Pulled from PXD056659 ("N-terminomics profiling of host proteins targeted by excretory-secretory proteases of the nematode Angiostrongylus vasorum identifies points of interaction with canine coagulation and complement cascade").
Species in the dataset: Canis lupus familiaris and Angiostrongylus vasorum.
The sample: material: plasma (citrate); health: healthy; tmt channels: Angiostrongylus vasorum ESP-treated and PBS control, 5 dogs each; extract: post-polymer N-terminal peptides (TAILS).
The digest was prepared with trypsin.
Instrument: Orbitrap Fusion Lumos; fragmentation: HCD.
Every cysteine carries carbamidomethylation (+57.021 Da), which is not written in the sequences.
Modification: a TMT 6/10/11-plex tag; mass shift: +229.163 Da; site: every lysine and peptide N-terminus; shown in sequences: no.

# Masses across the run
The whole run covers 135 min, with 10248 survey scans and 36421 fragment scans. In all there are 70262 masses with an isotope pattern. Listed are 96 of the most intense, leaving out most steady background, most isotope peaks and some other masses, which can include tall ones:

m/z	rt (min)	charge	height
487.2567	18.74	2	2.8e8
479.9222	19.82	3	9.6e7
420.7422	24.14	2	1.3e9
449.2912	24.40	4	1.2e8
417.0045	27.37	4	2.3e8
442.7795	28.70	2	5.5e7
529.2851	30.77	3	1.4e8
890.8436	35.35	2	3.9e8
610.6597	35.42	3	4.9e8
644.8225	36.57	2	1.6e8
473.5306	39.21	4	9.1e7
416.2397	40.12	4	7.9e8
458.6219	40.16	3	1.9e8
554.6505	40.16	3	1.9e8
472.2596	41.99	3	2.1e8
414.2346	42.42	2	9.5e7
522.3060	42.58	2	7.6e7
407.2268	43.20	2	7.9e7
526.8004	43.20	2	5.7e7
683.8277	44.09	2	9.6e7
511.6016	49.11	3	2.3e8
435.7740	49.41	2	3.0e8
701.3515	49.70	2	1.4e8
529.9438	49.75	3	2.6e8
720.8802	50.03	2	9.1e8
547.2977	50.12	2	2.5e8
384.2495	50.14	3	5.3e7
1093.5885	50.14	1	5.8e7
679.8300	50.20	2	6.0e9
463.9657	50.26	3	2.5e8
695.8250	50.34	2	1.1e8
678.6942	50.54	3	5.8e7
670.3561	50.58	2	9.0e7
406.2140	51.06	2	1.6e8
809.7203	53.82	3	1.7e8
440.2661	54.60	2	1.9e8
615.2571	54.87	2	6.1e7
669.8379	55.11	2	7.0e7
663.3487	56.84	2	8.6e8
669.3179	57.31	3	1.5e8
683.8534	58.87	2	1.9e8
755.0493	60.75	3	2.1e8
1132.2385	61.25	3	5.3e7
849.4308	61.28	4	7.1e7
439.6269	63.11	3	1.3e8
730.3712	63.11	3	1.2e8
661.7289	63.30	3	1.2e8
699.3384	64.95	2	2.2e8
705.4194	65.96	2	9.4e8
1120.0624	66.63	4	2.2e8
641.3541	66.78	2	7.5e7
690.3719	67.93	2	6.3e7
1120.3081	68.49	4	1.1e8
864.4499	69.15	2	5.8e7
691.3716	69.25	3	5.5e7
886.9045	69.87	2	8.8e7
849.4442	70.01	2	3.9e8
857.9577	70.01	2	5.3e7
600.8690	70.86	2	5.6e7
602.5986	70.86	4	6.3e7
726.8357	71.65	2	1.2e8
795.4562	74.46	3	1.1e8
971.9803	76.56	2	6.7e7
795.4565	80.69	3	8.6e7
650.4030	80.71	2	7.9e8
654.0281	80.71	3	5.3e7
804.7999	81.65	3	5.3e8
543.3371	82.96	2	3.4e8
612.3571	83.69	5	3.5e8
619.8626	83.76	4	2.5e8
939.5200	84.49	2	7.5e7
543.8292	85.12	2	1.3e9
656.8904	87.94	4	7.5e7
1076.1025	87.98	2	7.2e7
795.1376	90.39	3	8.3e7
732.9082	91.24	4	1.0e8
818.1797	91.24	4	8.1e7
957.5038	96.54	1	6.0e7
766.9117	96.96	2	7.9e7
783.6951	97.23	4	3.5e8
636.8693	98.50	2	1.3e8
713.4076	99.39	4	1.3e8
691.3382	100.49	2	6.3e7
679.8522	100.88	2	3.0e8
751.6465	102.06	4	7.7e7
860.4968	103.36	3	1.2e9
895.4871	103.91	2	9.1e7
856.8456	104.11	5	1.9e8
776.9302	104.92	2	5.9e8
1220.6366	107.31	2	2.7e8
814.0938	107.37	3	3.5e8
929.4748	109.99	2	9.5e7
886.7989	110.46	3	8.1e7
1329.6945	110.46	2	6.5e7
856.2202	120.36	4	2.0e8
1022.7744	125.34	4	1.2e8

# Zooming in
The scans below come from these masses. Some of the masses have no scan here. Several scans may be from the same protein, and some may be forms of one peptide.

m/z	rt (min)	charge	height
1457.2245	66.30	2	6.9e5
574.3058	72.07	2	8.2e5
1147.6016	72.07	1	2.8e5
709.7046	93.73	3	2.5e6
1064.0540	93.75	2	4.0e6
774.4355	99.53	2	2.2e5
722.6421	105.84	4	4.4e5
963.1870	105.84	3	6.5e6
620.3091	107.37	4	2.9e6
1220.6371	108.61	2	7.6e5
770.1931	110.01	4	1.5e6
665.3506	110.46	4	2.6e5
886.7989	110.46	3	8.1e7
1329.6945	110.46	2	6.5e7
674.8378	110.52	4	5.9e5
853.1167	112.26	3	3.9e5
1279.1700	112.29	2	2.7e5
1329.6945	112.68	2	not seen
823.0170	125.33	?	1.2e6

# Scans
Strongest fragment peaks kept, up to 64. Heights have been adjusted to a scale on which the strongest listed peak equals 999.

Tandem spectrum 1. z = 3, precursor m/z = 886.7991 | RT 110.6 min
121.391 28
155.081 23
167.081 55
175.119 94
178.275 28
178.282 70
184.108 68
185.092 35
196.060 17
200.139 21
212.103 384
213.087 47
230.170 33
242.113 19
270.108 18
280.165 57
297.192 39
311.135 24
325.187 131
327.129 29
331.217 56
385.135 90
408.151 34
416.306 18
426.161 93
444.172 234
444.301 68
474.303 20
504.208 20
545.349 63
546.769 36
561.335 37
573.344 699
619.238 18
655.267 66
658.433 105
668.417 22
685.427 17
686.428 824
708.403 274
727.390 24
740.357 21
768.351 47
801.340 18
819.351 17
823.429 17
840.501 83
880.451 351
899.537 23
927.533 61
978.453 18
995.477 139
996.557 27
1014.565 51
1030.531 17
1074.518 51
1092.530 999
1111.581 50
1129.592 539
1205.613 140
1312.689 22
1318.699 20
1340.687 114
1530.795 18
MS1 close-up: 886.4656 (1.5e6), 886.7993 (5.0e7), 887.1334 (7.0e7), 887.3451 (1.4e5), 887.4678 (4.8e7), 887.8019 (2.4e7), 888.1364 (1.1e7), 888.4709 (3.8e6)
Peak assignments:
175.119 → y1 +R
474.303 → y4 +SLV
561.335 → y5 +S
708.403 → y6 +F
823.429 → y7 +D
880.451 → y8 +G
995.477 → y9 +D
1092.530 → y10 +P
546.769 → y10^2
1205.613 → y11 +I
1318.699 → y12 +I
331.217 → b1 +T
444.301 → b2 +L
573.344 → b3 +E
686.428 → b4 +I
840.501 → b6 +PG
927.533 → b7 +S
1014.565 → b8 +S
1129.592 → b9 +D
1340.687 → b11 +PN
978.453 → y9-NH3
1074.518 → y10-H2O
668.417 → b4-H2O
996.557 → b8-H2O
1111.581 → b9-H2O
416.306 → a2
545.349 → a3
658.433 → a4
899.537 → a7
1312.689 → a11
155.081 → int PG
184.108 → int PN-CO
185.092 → int DP-CO
212.103 → int PN
213.087 → int DP
242.113 → int PGS
270.108 → int PDG
325.187 → int PNI
327.129 → int DPN
385.135 → int PDGD
444.172 → int PGSSD
619.238 → int PDGDFS
230.170 → whole tag
Likeliest peptide: TLEIPGSSDPNIIPDGDFSSLVR
Chance of being right: 99%
Other candidates: n/a

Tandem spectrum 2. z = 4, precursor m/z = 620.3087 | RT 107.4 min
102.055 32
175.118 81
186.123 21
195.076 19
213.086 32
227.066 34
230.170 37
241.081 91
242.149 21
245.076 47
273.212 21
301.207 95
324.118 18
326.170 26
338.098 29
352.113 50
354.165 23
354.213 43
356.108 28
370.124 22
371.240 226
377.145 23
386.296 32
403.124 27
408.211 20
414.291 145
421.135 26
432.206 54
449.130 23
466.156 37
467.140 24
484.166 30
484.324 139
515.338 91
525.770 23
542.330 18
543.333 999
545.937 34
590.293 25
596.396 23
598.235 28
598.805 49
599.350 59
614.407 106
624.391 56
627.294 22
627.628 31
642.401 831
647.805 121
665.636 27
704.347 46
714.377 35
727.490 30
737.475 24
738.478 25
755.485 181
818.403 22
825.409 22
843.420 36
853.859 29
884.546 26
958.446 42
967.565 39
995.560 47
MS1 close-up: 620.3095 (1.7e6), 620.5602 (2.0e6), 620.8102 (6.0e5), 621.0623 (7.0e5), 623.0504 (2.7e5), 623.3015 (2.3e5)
Peak assignments:
175.118 → y1 +R
371.240 → y3 +PV
186.123 → y3^2
484.324 → y4 +I
599.350 → y5 +D
714.377 → y6 +D
843.420 → y7 +E
958.446 → y8 +D
301.207 → b1 +A
414.291 → b2 +L
543.333 → b3 +E
642.401 → b4 +V
755.485 → b5 +L
354.213 → y3-NH3
825.409 → y7-H2O
853.859 → y14-NH3^2
624.391 → b4-H2O
737.475 → b5-H2O
273.212 → a1
386.296 → a2
515.338 → a3
614.407 → a4
727.490 → a5
227.066 → int ED-H2O
242.149 → int LQ
245.076 → int ED
326.170 → int DIP
102.055 → immonium E
230.170 → whole tag
Likeliest peptide: ALEVLQEEDLIDEDDIPVR plus a calcium ion in place of two protons (+37.947 Da), site not determined
Chance of being right: 90%
Other candidates: n/a

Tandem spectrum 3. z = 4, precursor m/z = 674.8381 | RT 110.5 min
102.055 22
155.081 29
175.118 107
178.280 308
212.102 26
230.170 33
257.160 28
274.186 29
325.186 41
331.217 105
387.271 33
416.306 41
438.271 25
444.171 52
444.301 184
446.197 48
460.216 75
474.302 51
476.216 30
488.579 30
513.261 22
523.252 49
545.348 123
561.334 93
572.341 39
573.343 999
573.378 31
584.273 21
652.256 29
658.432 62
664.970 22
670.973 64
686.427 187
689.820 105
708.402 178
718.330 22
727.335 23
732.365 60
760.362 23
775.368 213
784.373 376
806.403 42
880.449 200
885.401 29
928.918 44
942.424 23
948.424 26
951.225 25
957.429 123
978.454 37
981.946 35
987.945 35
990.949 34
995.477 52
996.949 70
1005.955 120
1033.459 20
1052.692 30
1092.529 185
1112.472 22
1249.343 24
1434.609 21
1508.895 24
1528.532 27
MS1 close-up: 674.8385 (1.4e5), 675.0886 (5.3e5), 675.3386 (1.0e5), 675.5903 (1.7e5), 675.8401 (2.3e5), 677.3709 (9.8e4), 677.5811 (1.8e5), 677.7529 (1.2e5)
Against scan 1, this peptide measures about 37.95 Da heavier. Shared peaks include that scan's b4, y1, y4, y5, y6, y8, y9 and y10.
Peak assignments:
175.118 → y1 +R
274.186 → y2 +V
387.271 → y3 +L
474.302 → y4 +S
561.334 → y5 +S
708.402 → y6 +F
880.449 → y8 +GD
995.477 → y9 +D
1092.529 → y10 +P
885.401 → y16^2
928.918 → y17^2 +S
957.429 → y18^2 +G
1005.955 → y19^2 +P
331.217 → b1 +T
444.301 → b2 +L
573.343 → b3 +E
686.427 → b4 +I
257.160 → y2-NH3
806.403 → y7-NH3
978.454 → y9-NH3
948.424 → y18-H2O^2
996.949 → y19-H2O^2
416.306 → a2
545.348 → a3
658.432 → a4
155.081 → int PG
212.102 → int PN
325.186 → int PNI
438.271 → int PNII
102.055 → immonium E
230.170 → whole tag
Likeliest peptide: TLEIPGSSDPNIIPDGDFSSLVR with a calcium ion in place of two protons (+37.947 Da) (unlocalised)
Chance of being right: 90%
Other candidates: n/a

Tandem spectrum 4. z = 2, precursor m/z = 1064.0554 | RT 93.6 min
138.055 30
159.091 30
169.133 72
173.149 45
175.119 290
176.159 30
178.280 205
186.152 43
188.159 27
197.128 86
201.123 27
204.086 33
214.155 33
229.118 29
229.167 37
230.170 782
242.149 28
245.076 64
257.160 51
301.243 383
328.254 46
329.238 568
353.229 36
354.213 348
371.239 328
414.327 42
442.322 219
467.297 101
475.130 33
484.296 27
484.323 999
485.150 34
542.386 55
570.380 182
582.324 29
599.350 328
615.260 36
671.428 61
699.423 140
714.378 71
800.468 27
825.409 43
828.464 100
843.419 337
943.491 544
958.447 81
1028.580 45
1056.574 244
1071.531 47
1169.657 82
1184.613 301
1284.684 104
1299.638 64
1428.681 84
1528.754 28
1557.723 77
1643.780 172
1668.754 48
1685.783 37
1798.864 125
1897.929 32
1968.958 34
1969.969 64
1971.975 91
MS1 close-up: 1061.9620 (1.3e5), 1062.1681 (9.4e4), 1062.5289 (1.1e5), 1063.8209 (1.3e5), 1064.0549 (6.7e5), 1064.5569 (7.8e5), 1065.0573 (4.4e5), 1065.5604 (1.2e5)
Against scan 2, this peptide measures about 351.11 Da lighter. The peaks in common include that scan's y1, y3, y4, y5, y6, y7 and y8.
Peak assignments:
175.119 → y1 +R
371.239 → y3 +PV
484.323 → y4 +I
599.350 → y5 +D
714.378 → y6 +D
843.419 → y7 +E
958.447 → y8 +D
1071.531 → y9 +I
1184.613 → y10 +L
1299.638 → y11 +D
1428.681 → y12 +E
1557.723 → y13 +E
1685.783 → y14 +Q
1798.864 → y15 +L
329.238 → b1 +V
442.322 → b2 +L
570.380 → b3 +Q
699.423 → b4 +E
828.464 → b5 +E
943.491 → b6 +D
1056.574 → b7 +L
1169.657 → b8 +I
1284.684 → b9 +D
1528.754 → b11 +ED
1643.780 → b12 +D
257.160 → y2-NH3
353.229 → y3-H2O
354.213 → y3-NH3
467.297 → y4-NH3
582.324 → y5-NH3
825.409 → y7-H2O
1668.754 → y14-NH3
301.243 → a1
414.327 → a2
542.386 → a3
671.428 → a4
800.468 → a5
1028.580 → a7
169.133 → int PV-CO
197.128 → int PV
201.123 → int DL-CO
214.155 → int LQ-CO
229.118 → int DL
242.149 → int LQ
245.076 → int ED
475.130 → int DEDD
230.170 → whole tag
Likeliest peptide: VLQEEDLIDEDDIPVR
Chance of being right: 99%
Other candidates: n/a

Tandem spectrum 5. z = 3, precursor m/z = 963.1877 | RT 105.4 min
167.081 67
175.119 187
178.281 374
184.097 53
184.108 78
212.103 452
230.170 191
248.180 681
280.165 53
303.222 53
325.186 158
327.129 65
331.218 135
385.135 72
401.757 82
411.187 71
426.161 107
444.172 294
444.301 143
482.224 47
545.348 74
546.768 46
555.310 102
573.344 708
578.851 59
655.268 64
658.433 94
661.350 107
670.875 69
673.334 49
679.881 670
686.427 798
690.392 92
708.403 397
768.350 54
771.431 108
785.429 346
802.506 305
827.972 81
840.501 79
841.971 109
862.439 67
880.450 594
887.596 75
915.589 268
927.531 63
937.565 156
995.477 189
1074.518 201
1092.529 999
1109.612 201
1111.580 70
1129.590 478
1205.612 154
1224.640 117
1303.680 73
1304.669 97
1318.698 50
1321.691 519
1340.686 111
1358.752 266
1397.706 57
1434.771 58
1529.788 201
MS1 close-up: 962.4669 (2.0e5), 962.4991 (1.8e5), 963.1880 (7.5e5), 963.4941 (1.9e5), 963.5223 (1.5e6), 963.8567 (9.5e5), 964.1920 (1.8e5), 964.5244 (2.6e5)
Peak assignments:
175.119 → y1 +R
708.403 → y6
880.450 → y8 +GD
995.477 → y9 +D
1092.529 → y10 +P
546.768 → y10^2
1205.612 → y11 +I
1318.698 → y12 +I
1529.788 → y14 +PN
690.392 → y6-H2O
862.439 → y8-H2O
1074.518 → y10-H2O
325.186 → int PNI
327.129 → int DPN
385.135 → int PDGD
444.172 → int PGSSD
230.170 → whole tag
Likeliest peptide: ARTLEIPGSSDPNIIPDGDFSSLVR as its M+2 isotope
Chance of being right: 90%
Other candidates: n/a

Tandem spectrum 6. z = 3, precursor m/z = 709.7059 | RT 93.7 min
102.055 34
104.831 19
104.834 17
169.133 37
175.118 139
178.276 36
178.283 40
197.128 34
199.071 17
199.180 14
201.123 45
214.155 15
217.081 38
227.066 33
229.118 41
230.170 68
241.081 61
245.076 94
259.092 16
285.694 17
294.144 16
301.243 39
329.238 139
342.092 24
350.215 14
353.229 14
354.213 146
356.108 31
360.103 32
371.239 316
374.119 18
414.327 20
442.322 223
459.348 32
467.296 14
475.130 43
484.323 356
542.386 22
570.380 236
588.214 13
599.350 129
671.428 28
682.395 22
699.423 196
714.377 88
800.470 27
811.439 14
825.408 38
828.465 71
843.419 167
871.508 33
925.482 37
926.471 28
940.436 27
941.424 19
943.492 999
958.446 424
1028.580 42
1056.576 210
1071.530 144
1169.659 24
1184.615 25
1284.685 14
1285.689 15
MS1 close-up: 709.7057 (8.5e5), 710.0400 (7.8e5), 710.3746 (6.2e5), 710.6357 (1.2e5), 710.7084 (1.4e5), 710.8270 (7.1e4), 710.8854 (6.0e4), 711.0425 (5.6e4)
Same neutral mass as scan 4, at another charge and at about the same time. Shared peaks include scan 4's y3, y4, y5, y6, y7, y8, y9 and y10.
Peak assignments:
175.118 → y1 +R
371.239 → y3 +PV
484.323 → y4 +I
599.350 → y5 +D
714.377 → y6 +D
843.419 → y7 +E
958.446 → y8 +D
1071.530 → y9 +I
1184.615 → y10 +L
329.238 → b1 +V
442.322 → b2 +L
570.380 → b3 +Q
699.423 → b4 +E
828.465 → b5 +E
943.492 → b6 +D
1056.576 → b7 +L
1169.659 → b8 +I
1284.685 → b9 +D
353.229 → y3-H2O
354.213 → y3-NH3
467.296 → y4-NH3
825.408 → y7-H2O
940.436 → y8-H2O
941.424 → y8-NH3
682.395 → b4-NH3
811.439 → b5-NH3
925.482 → b6-H2O
926.471 → b6-NH3
301.243 → a1
414.327 → a2
542.386 → a3
671.428 → a4
800.470 → a5
1028.580 → a7
169.133 → int PV-CO
197.128 → int PV
201.123 → int DL-CO
217.081 → int ED-CO
227.066 → int ED-H2O
229.118 → int DL
241.081 → int EE-H2O
245.076 → int ED
259.092 → int EE
342.092 → int DED-H2O
356.108 → int EED-H2O
360.103 → int DED
374.119 → int EED
475.130 → int DEDD
102.055 → immonium E
230.170 → whole tag
1285.689 → b9 isotope
Likeliest peptide: VLQEEDLIDEDDIPVR
Chance of being right: 99%
Other candidates: n/a

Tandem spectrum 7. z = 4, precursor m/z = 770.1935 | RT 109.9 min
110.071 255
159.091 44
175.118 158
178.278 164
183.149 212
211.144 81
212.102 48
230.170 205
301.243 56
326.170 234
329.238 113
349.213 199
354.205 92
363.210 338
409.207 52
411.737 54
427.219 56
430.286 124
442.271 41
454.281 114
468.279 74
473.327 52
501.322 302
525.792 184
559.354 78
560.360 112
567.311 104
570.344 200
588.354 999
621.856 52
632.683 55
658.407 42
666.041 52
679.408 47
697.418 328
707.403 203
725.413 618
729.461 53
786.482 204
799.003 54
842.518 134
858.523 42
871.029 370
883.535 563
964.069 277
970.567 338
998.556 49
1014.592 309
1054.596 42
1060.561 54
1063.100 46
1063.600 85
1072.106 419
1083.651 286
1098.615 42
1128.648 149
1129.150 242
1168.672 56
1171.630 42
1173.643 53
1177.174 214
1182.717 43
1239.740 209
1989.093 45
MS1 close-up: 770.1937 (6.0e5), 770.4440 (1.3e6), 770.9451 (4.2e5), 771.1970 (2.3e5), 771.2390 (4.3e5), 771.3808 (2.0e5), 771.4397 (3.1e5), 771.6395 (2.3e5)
Peak assignments:
175.118 → y1 +R
559.354 → y5
729.461 → y7 +GL
786.482 → y8 +G
883.535 → y9 +P
442.271 → y9^2
970.567 → y10 +S
1083.651 → y11 +L
1182.717 → y12 +V
1239.740 → y13 +G
799.003 → y14^2 +K
842.518 → y15^2 +S
871.029 → y16^2 +G
964.069 → y17^2 +W
1014.592 → y18^2 +T
1072.106 → y19^2 +D
1128.648 → y20^2 +L
1177.174 → y21^2 +P
329.238 → b1 +V
430.286 → b2 +T
501.322 → b3 +A
588.354 → b4 +S
725.413 → b5 +H
363.210 → b5^2
411.737 → b6^2 +P
468.279 → b7^2 +L
525.792 → b8^2 +D
632.683 → b14^3
1054.596 → b16^2 +VL
1063.100 → y19-H2O^2
1063.600 → y19-NH3^2
570.344 → b4-H2O
707.403 → b5-H2O
354.205 → b5-H2O^2
567.311 → b9-H2O^2
301.243 → a1
473.327 → a3
560.360 → a4
697.418 → a5
183.149 → int PL-CO
211.144 → int PL
212.102 → int PGG
326.170 → int PLD
427.219 → int PLDT
110.071 → immonium H
159.091 → immonium W
230.170 → whole tag
1129.150 → y20^2 isotope
Likeliest peptide: VTASHPLDTWGSKGVLSPGGLASLLR
Chance of being right: 99%
Other candidates: n/a

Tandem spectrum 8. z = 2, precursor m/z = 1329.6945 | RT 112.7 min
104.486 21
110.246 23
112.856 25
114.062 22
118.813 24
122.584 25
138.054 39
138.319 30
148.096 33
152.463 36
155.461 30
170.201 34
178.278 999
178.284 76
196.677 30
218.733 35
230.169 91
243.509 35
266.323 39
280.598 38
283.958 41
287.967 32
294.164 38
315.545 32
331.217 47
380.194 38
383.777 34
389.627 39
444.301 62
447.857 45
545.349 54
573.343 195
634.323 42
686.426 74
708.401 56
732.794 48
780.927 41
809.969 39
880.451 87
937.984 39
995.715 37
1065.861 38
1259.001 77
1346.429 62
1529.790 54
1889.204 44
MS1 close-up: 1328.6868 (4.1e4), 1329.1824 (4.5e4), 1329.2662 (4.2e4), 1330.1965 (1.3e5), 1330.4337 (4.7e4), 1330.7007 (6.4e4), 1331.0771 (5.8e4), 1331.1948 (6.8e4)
The same neutral mass as scan 1, in a different charge state, but 2 min later. Recurring here: that scan's b1, b2, b3, b4, y6 and y8.
Peak assignments:
708.401 → y6
880.451 → y8 +GD
1529.790 → y14
331.217 → b1 +T
444.301 → b2 +L
573.343 → b3 +E
686.426 → b4 +I
545.349 → a3
230.169 → whole tag
Likeliest peptide: TLEIPGSSDPNIIPDGDFSSLVR
Chance of being right: 90%
Other candidates: n/a

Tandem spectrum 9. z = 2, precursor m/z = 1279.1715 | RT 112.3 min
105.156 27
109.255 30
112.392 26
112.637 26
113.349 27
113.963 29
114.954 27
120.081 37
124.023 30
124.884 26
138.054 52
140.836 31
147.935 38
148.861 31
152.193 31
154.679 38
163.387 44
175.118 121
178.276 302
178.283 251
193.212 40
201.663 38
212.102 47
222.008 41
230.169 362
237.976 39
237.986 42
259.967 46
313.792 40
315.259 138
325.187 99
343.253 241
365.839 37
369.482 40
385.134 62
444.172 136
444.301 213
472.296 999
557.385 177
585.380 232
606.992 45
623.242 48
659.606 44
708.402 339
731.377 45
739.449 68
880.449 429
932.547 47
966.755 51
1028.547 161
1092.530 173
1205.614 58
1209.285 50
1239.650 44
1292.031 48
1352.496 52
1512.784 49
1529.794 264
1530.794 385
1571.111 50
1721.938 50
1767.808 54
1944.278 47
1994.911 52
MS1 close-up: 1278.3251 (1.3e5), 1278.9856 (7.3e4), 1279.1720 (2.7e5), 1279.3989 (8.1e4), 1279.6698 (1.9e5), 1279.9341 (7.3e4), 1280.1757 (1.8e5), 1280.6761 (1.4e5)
Relative to scan 8, the neutral mass is about 101.05 Da lighter. The peaks in common include scan 8's y6, y8 and y14. Moved by the same mass: that scan's b2 to 343.253 (b1 here), b3 to 472.296 (b2 here), b4 to 585.380 (b3 here).
Peak assignments:
175.118 → y1 +R
708.402 → y6
880.449 → y8 +GD
1092.530 → y10 +PD
1205.614 → y11 +I
1529.794 → y14 +PNI
343.253 → b1 +L
472.296 → b2 +E
585.380 → b3 +I
739.449 → b5 +PG
1028.547 → b8 +SSD
1239.650 → b10 +PN
315.259 → a1
444.301 → a2
557.385 → a3
212.102 → int PN
325.187 → int PNI
385.134 → int PDGD
444.172 → int PGSSD
120.081 → immonium F
230.169 → whole tag
1530.794 → y14 isotope
Likeliest peptide: LEIPGSSDPNIIPDGDFSSLVR
Chance of being right: 99%
Other candidates: n/a

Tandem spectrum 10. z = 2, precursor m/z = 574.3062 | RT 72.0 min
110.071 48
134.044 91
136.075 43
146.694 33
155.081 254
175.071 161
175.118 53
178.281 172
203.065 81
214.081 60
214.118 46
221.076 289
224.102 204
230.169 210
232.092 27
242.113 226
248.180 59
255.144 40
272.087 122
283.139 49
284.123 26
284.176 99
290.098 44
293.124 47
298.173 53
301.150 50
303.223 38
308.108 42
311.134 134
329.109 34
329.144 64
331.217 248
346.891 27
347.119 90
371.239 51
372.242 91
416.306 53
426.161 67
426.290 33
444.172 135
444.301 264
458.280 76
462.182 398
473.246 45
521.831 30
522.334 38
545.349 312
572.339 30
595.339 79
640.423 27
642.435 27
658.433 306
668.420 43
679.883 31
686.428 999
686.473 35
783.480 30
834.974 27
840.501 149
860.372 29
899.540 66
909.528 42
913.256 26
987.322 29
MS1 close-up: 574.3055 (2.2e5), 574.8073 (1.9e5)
Compared with scan 8, this peptide measures about 1510.78 Da lighter. The peaks in common include that scan's b1, b2 and b4.
Peak assignments:
134.044 → y1 +D
221.076 → y2 +S
308.108 → y3 +S
462.182 → y5 +PG
331.217 → b1 +T
444.301 → b2 +L
686.428 → b4 +EI
783.480 → b5 +P
840.501 → b6 +G
203.065 → y2-H2O
290.098 → y3-H2O
347.119 → y4-H2O
444.172 → y5-H2O
426.290 → b2-H2O
668.420 → b4-H2O
909.528 → b7-H2O
303.223 → a1
416.306 → a2
545.349 → a3
658.433 → a4
155.081 → int PG
175.071 → int SS
214.081 → int GSS-H2O
224.102 → int PGS-H2O
232.092 → int GSS
242.113 → int PGS
329.144 → int PGSS
230.169 → whole tag
Likeliest peptide: TLEIPGSSD
Chance of being right: 99%
Other candidates: n/a

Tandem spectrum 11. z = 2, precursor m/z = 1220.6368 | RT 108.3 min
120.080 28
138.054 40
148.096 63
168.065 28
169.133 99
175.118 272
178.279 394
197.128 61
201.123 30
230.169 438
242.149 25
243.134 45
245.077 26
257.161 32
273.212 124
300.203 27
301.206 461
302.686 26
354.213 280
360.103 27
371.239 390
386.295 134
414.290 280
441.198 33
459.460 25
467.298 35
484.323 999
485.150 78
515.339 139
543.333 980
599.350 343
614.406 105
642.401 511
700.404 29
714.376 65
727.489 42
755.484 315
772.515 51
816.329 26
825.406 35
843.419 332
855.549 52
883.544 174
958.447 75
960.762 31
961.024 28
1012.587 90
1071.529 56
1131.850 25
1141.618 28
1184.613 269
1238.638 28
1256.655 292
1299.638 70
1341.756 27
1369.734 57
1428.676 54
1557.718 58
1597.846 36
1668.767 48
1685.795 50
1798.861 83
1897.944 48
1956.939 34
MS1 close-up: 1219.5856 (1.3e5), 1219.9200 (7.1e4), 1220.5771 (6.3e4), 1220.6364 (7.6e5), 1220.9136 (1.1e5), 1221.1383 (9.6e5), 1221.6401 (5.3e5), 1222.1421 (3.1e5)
Against scan 2, this peptide measures about 37.95 Da lighter. Recurring here: scan 2's b5, y1, y3, y4, y5, y6, y7 and y8.
Peak assignments:
175.118 → y1 +R
371.239 → y3 +PV
484.323 → y4 +I
599.350 → y5 +D
714.376 → y6 +D
843.419 → y7 +E
958.447 → y8 +D
1071.529 → y9 +I
1184.613 → y10 +L
1299.638 → y11 +D
1428.676 → y12 +E
1557.718 → y13 +E
1685.795 → y14 +Q
1798.861 → y15 +L
1897.944 → y16 +V
301.206 → b1 +A
414.290 → b2 +L
543.333 → b3 +E
642.401 → b4 +V
755.484 → b5 +L
883.544 → b6 +Q
1012.587 → b7 +E
1141.618 → b8 +E
1256.655 → b9 +D
1369.734 → b10 +L
1597.846 → b12 +ID
1956.939 → b15 +EDD
257.161 → y2-NH3
354.213 → y3-NH3
467.298 → y4-NH3
825.406 → y7-H2O
1668.767 → y14-NH3
1238.638 → b9-H2O
273.212 → a1
386.295 → a2
515.339 → a3
614.406 → a4
727.489 → a5
855.549 → a6
169.133 → int PV-CO
197.128 → int PV
242.149 → int LQ
243.134 → int LE
245.077 → int ED
360.103 → int DED
441.198 → int DDIP
230.169 → whole tag
Likeliest peptide: ALEVLQEEDLIDEDDIPVR
Chance of being right: 99%
Other candidates: n/a

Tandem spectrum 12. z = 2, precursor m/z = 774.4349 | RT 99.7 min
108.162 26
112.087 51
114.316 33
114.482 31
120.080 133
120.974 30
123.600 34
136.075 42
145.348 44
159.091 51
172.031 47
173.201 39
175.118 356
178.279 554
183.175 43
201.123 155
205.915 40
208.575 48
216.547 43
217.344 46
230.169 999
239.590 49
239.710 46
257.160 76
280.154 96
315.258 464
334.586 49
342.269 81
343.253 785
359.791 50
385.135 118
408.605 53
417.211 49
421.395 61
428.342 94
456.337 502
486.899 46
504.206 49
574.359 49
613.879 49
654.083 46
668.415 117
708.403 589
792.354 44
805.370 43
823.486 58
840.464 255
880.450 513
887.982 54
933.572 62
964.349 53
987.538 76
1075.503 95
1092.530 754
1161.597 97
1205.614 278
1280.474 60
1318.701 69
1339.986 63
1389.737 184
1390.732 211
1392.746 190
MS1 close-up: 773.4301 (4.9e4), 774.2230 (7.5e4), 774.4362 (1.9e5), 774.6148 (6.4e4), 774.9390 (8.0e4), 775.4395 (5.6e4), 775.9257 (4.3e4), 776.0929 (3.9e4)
Relative to scan 9, the neutral mass is about 1009.47 Da lighter. Recurring here: that scan's b1, y1, y6, y8, y10 and y11.
Peak assignments:
175.118 → y1 +R
708.403 → y6
880.450 → y8 +GD
1092.530 → y10 +PD
1205.614 → y11 +I
343.253 → b1 +I
456.337 → b2 +I
668.415 → b4 +PD
840.464 → b6 +GD
987.538 → b7 +F
1161.597 → b9 +SS
257.160 → y2-NH3
1075.503 → y10-NH3
315.258 → a1
428.342 → a2
201.123 → int SL
385.135 → int PDGD
112.087 → immonium R-NH3
120.080 → immonium F
230.169 → whole tag
Likeliest peptide: IIPDGDFSSLVR
Chance of being right: 99%
Other candidates: n/a

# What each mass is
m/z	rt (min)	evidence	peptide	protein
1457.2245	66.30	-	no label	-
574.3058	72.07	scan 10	TLEIPGSSD	C4a anaphylatoxin (A0A8P0PB17)
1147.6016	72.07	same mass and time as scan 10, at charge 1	TLEIPGSSD	C4a anaphylatoxin (A0A8P0PB17)
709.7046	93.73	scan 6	VLQEEDLIDEDDIPVR	C4a anaphylatoxin (A0A8P0PB17)
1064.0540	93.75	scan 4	VLQEEDLIDEDDIPVR	C4a anaphylatoxin (A0A8P0PB17)
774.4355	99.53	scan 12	IIPDGDFSSLVR	C4a anaphylatoxin (A0A8P0PB17)
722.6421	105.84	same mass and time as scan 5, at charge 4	ARTLEIPGSSDPNIIPDGDFSSLVR as its M+2 isotope	C4a anaphylatoxin (A0A8P0PB17)
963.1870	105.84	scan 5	ARTLEIPGSSDPNIIPDGDFSSLVR as its M+2 isotope	C4a anaphylatoxin (A0A8P0PB17)
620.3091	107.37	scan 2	ALEVLQEEDLIDEDDIPVR with a calcium ion in place of two protons (+37.947 Da); the site is not settled	C4a anaphylatoxin (A0A8P0PB17)
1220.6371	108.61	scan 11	ALEVLQEEDLIDEDDIPVR	C4a anaphylatoxin (A0A8P0PB17)
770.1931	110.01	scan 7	VTASHPLDTWGSKGVLSPGGLASLLR	C4a anaphylatoxin (A0A8P0PB17)
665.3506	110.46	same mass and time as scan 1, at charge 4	TLEIPGSSDPNIIPDGDFSSLVR	C4a anaphylatoxin (A0A8P0PB17)
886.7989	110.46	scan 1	TLEIPGSSDPNIIPDGDFSSLVR	C4a anaphylatoxin (A0A8P0PB17)
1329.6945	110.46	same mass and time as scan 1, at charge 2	TLEIPGSSDPNIIPDGDFSSLVR	C4a anaphylatoxin (A0A8P0PB17)
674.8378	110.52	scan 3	TLEIPGSSDPNIIPDGDFSSLVR, carrying a calcium ion in place of two protons (+37.947 Da) at an undetermined site	C4a anaphylatoxin (A0A8P0PB17)
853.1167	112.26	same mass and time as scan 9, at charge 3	LEIPGSSDPNIIPDGDFSSLVR	C4a anaphylatoxin (A0A8P0PB17)
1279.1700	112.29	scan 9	LEIPGSSDPNIIPDGDFSSLVR	C4a anaphylatoxin (A0A8P0PB17)
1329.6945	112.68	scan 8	TLEIPGSSDPNIIPDGDFSSLVR	C4a anaphylatoxin (A0A8P0PB17)
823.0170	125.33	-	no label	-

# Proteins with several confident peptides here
- Scans 1, 2, 3, 4, 5, 6, 7, 8, 9, 10, 11 and 12: 8 peptides of C4a anaphylatoxin (LOC481722, A0A8P0PB17, Canis lupus). These scans cover residues 911-929 and 1109-1159 of its 1898 residues.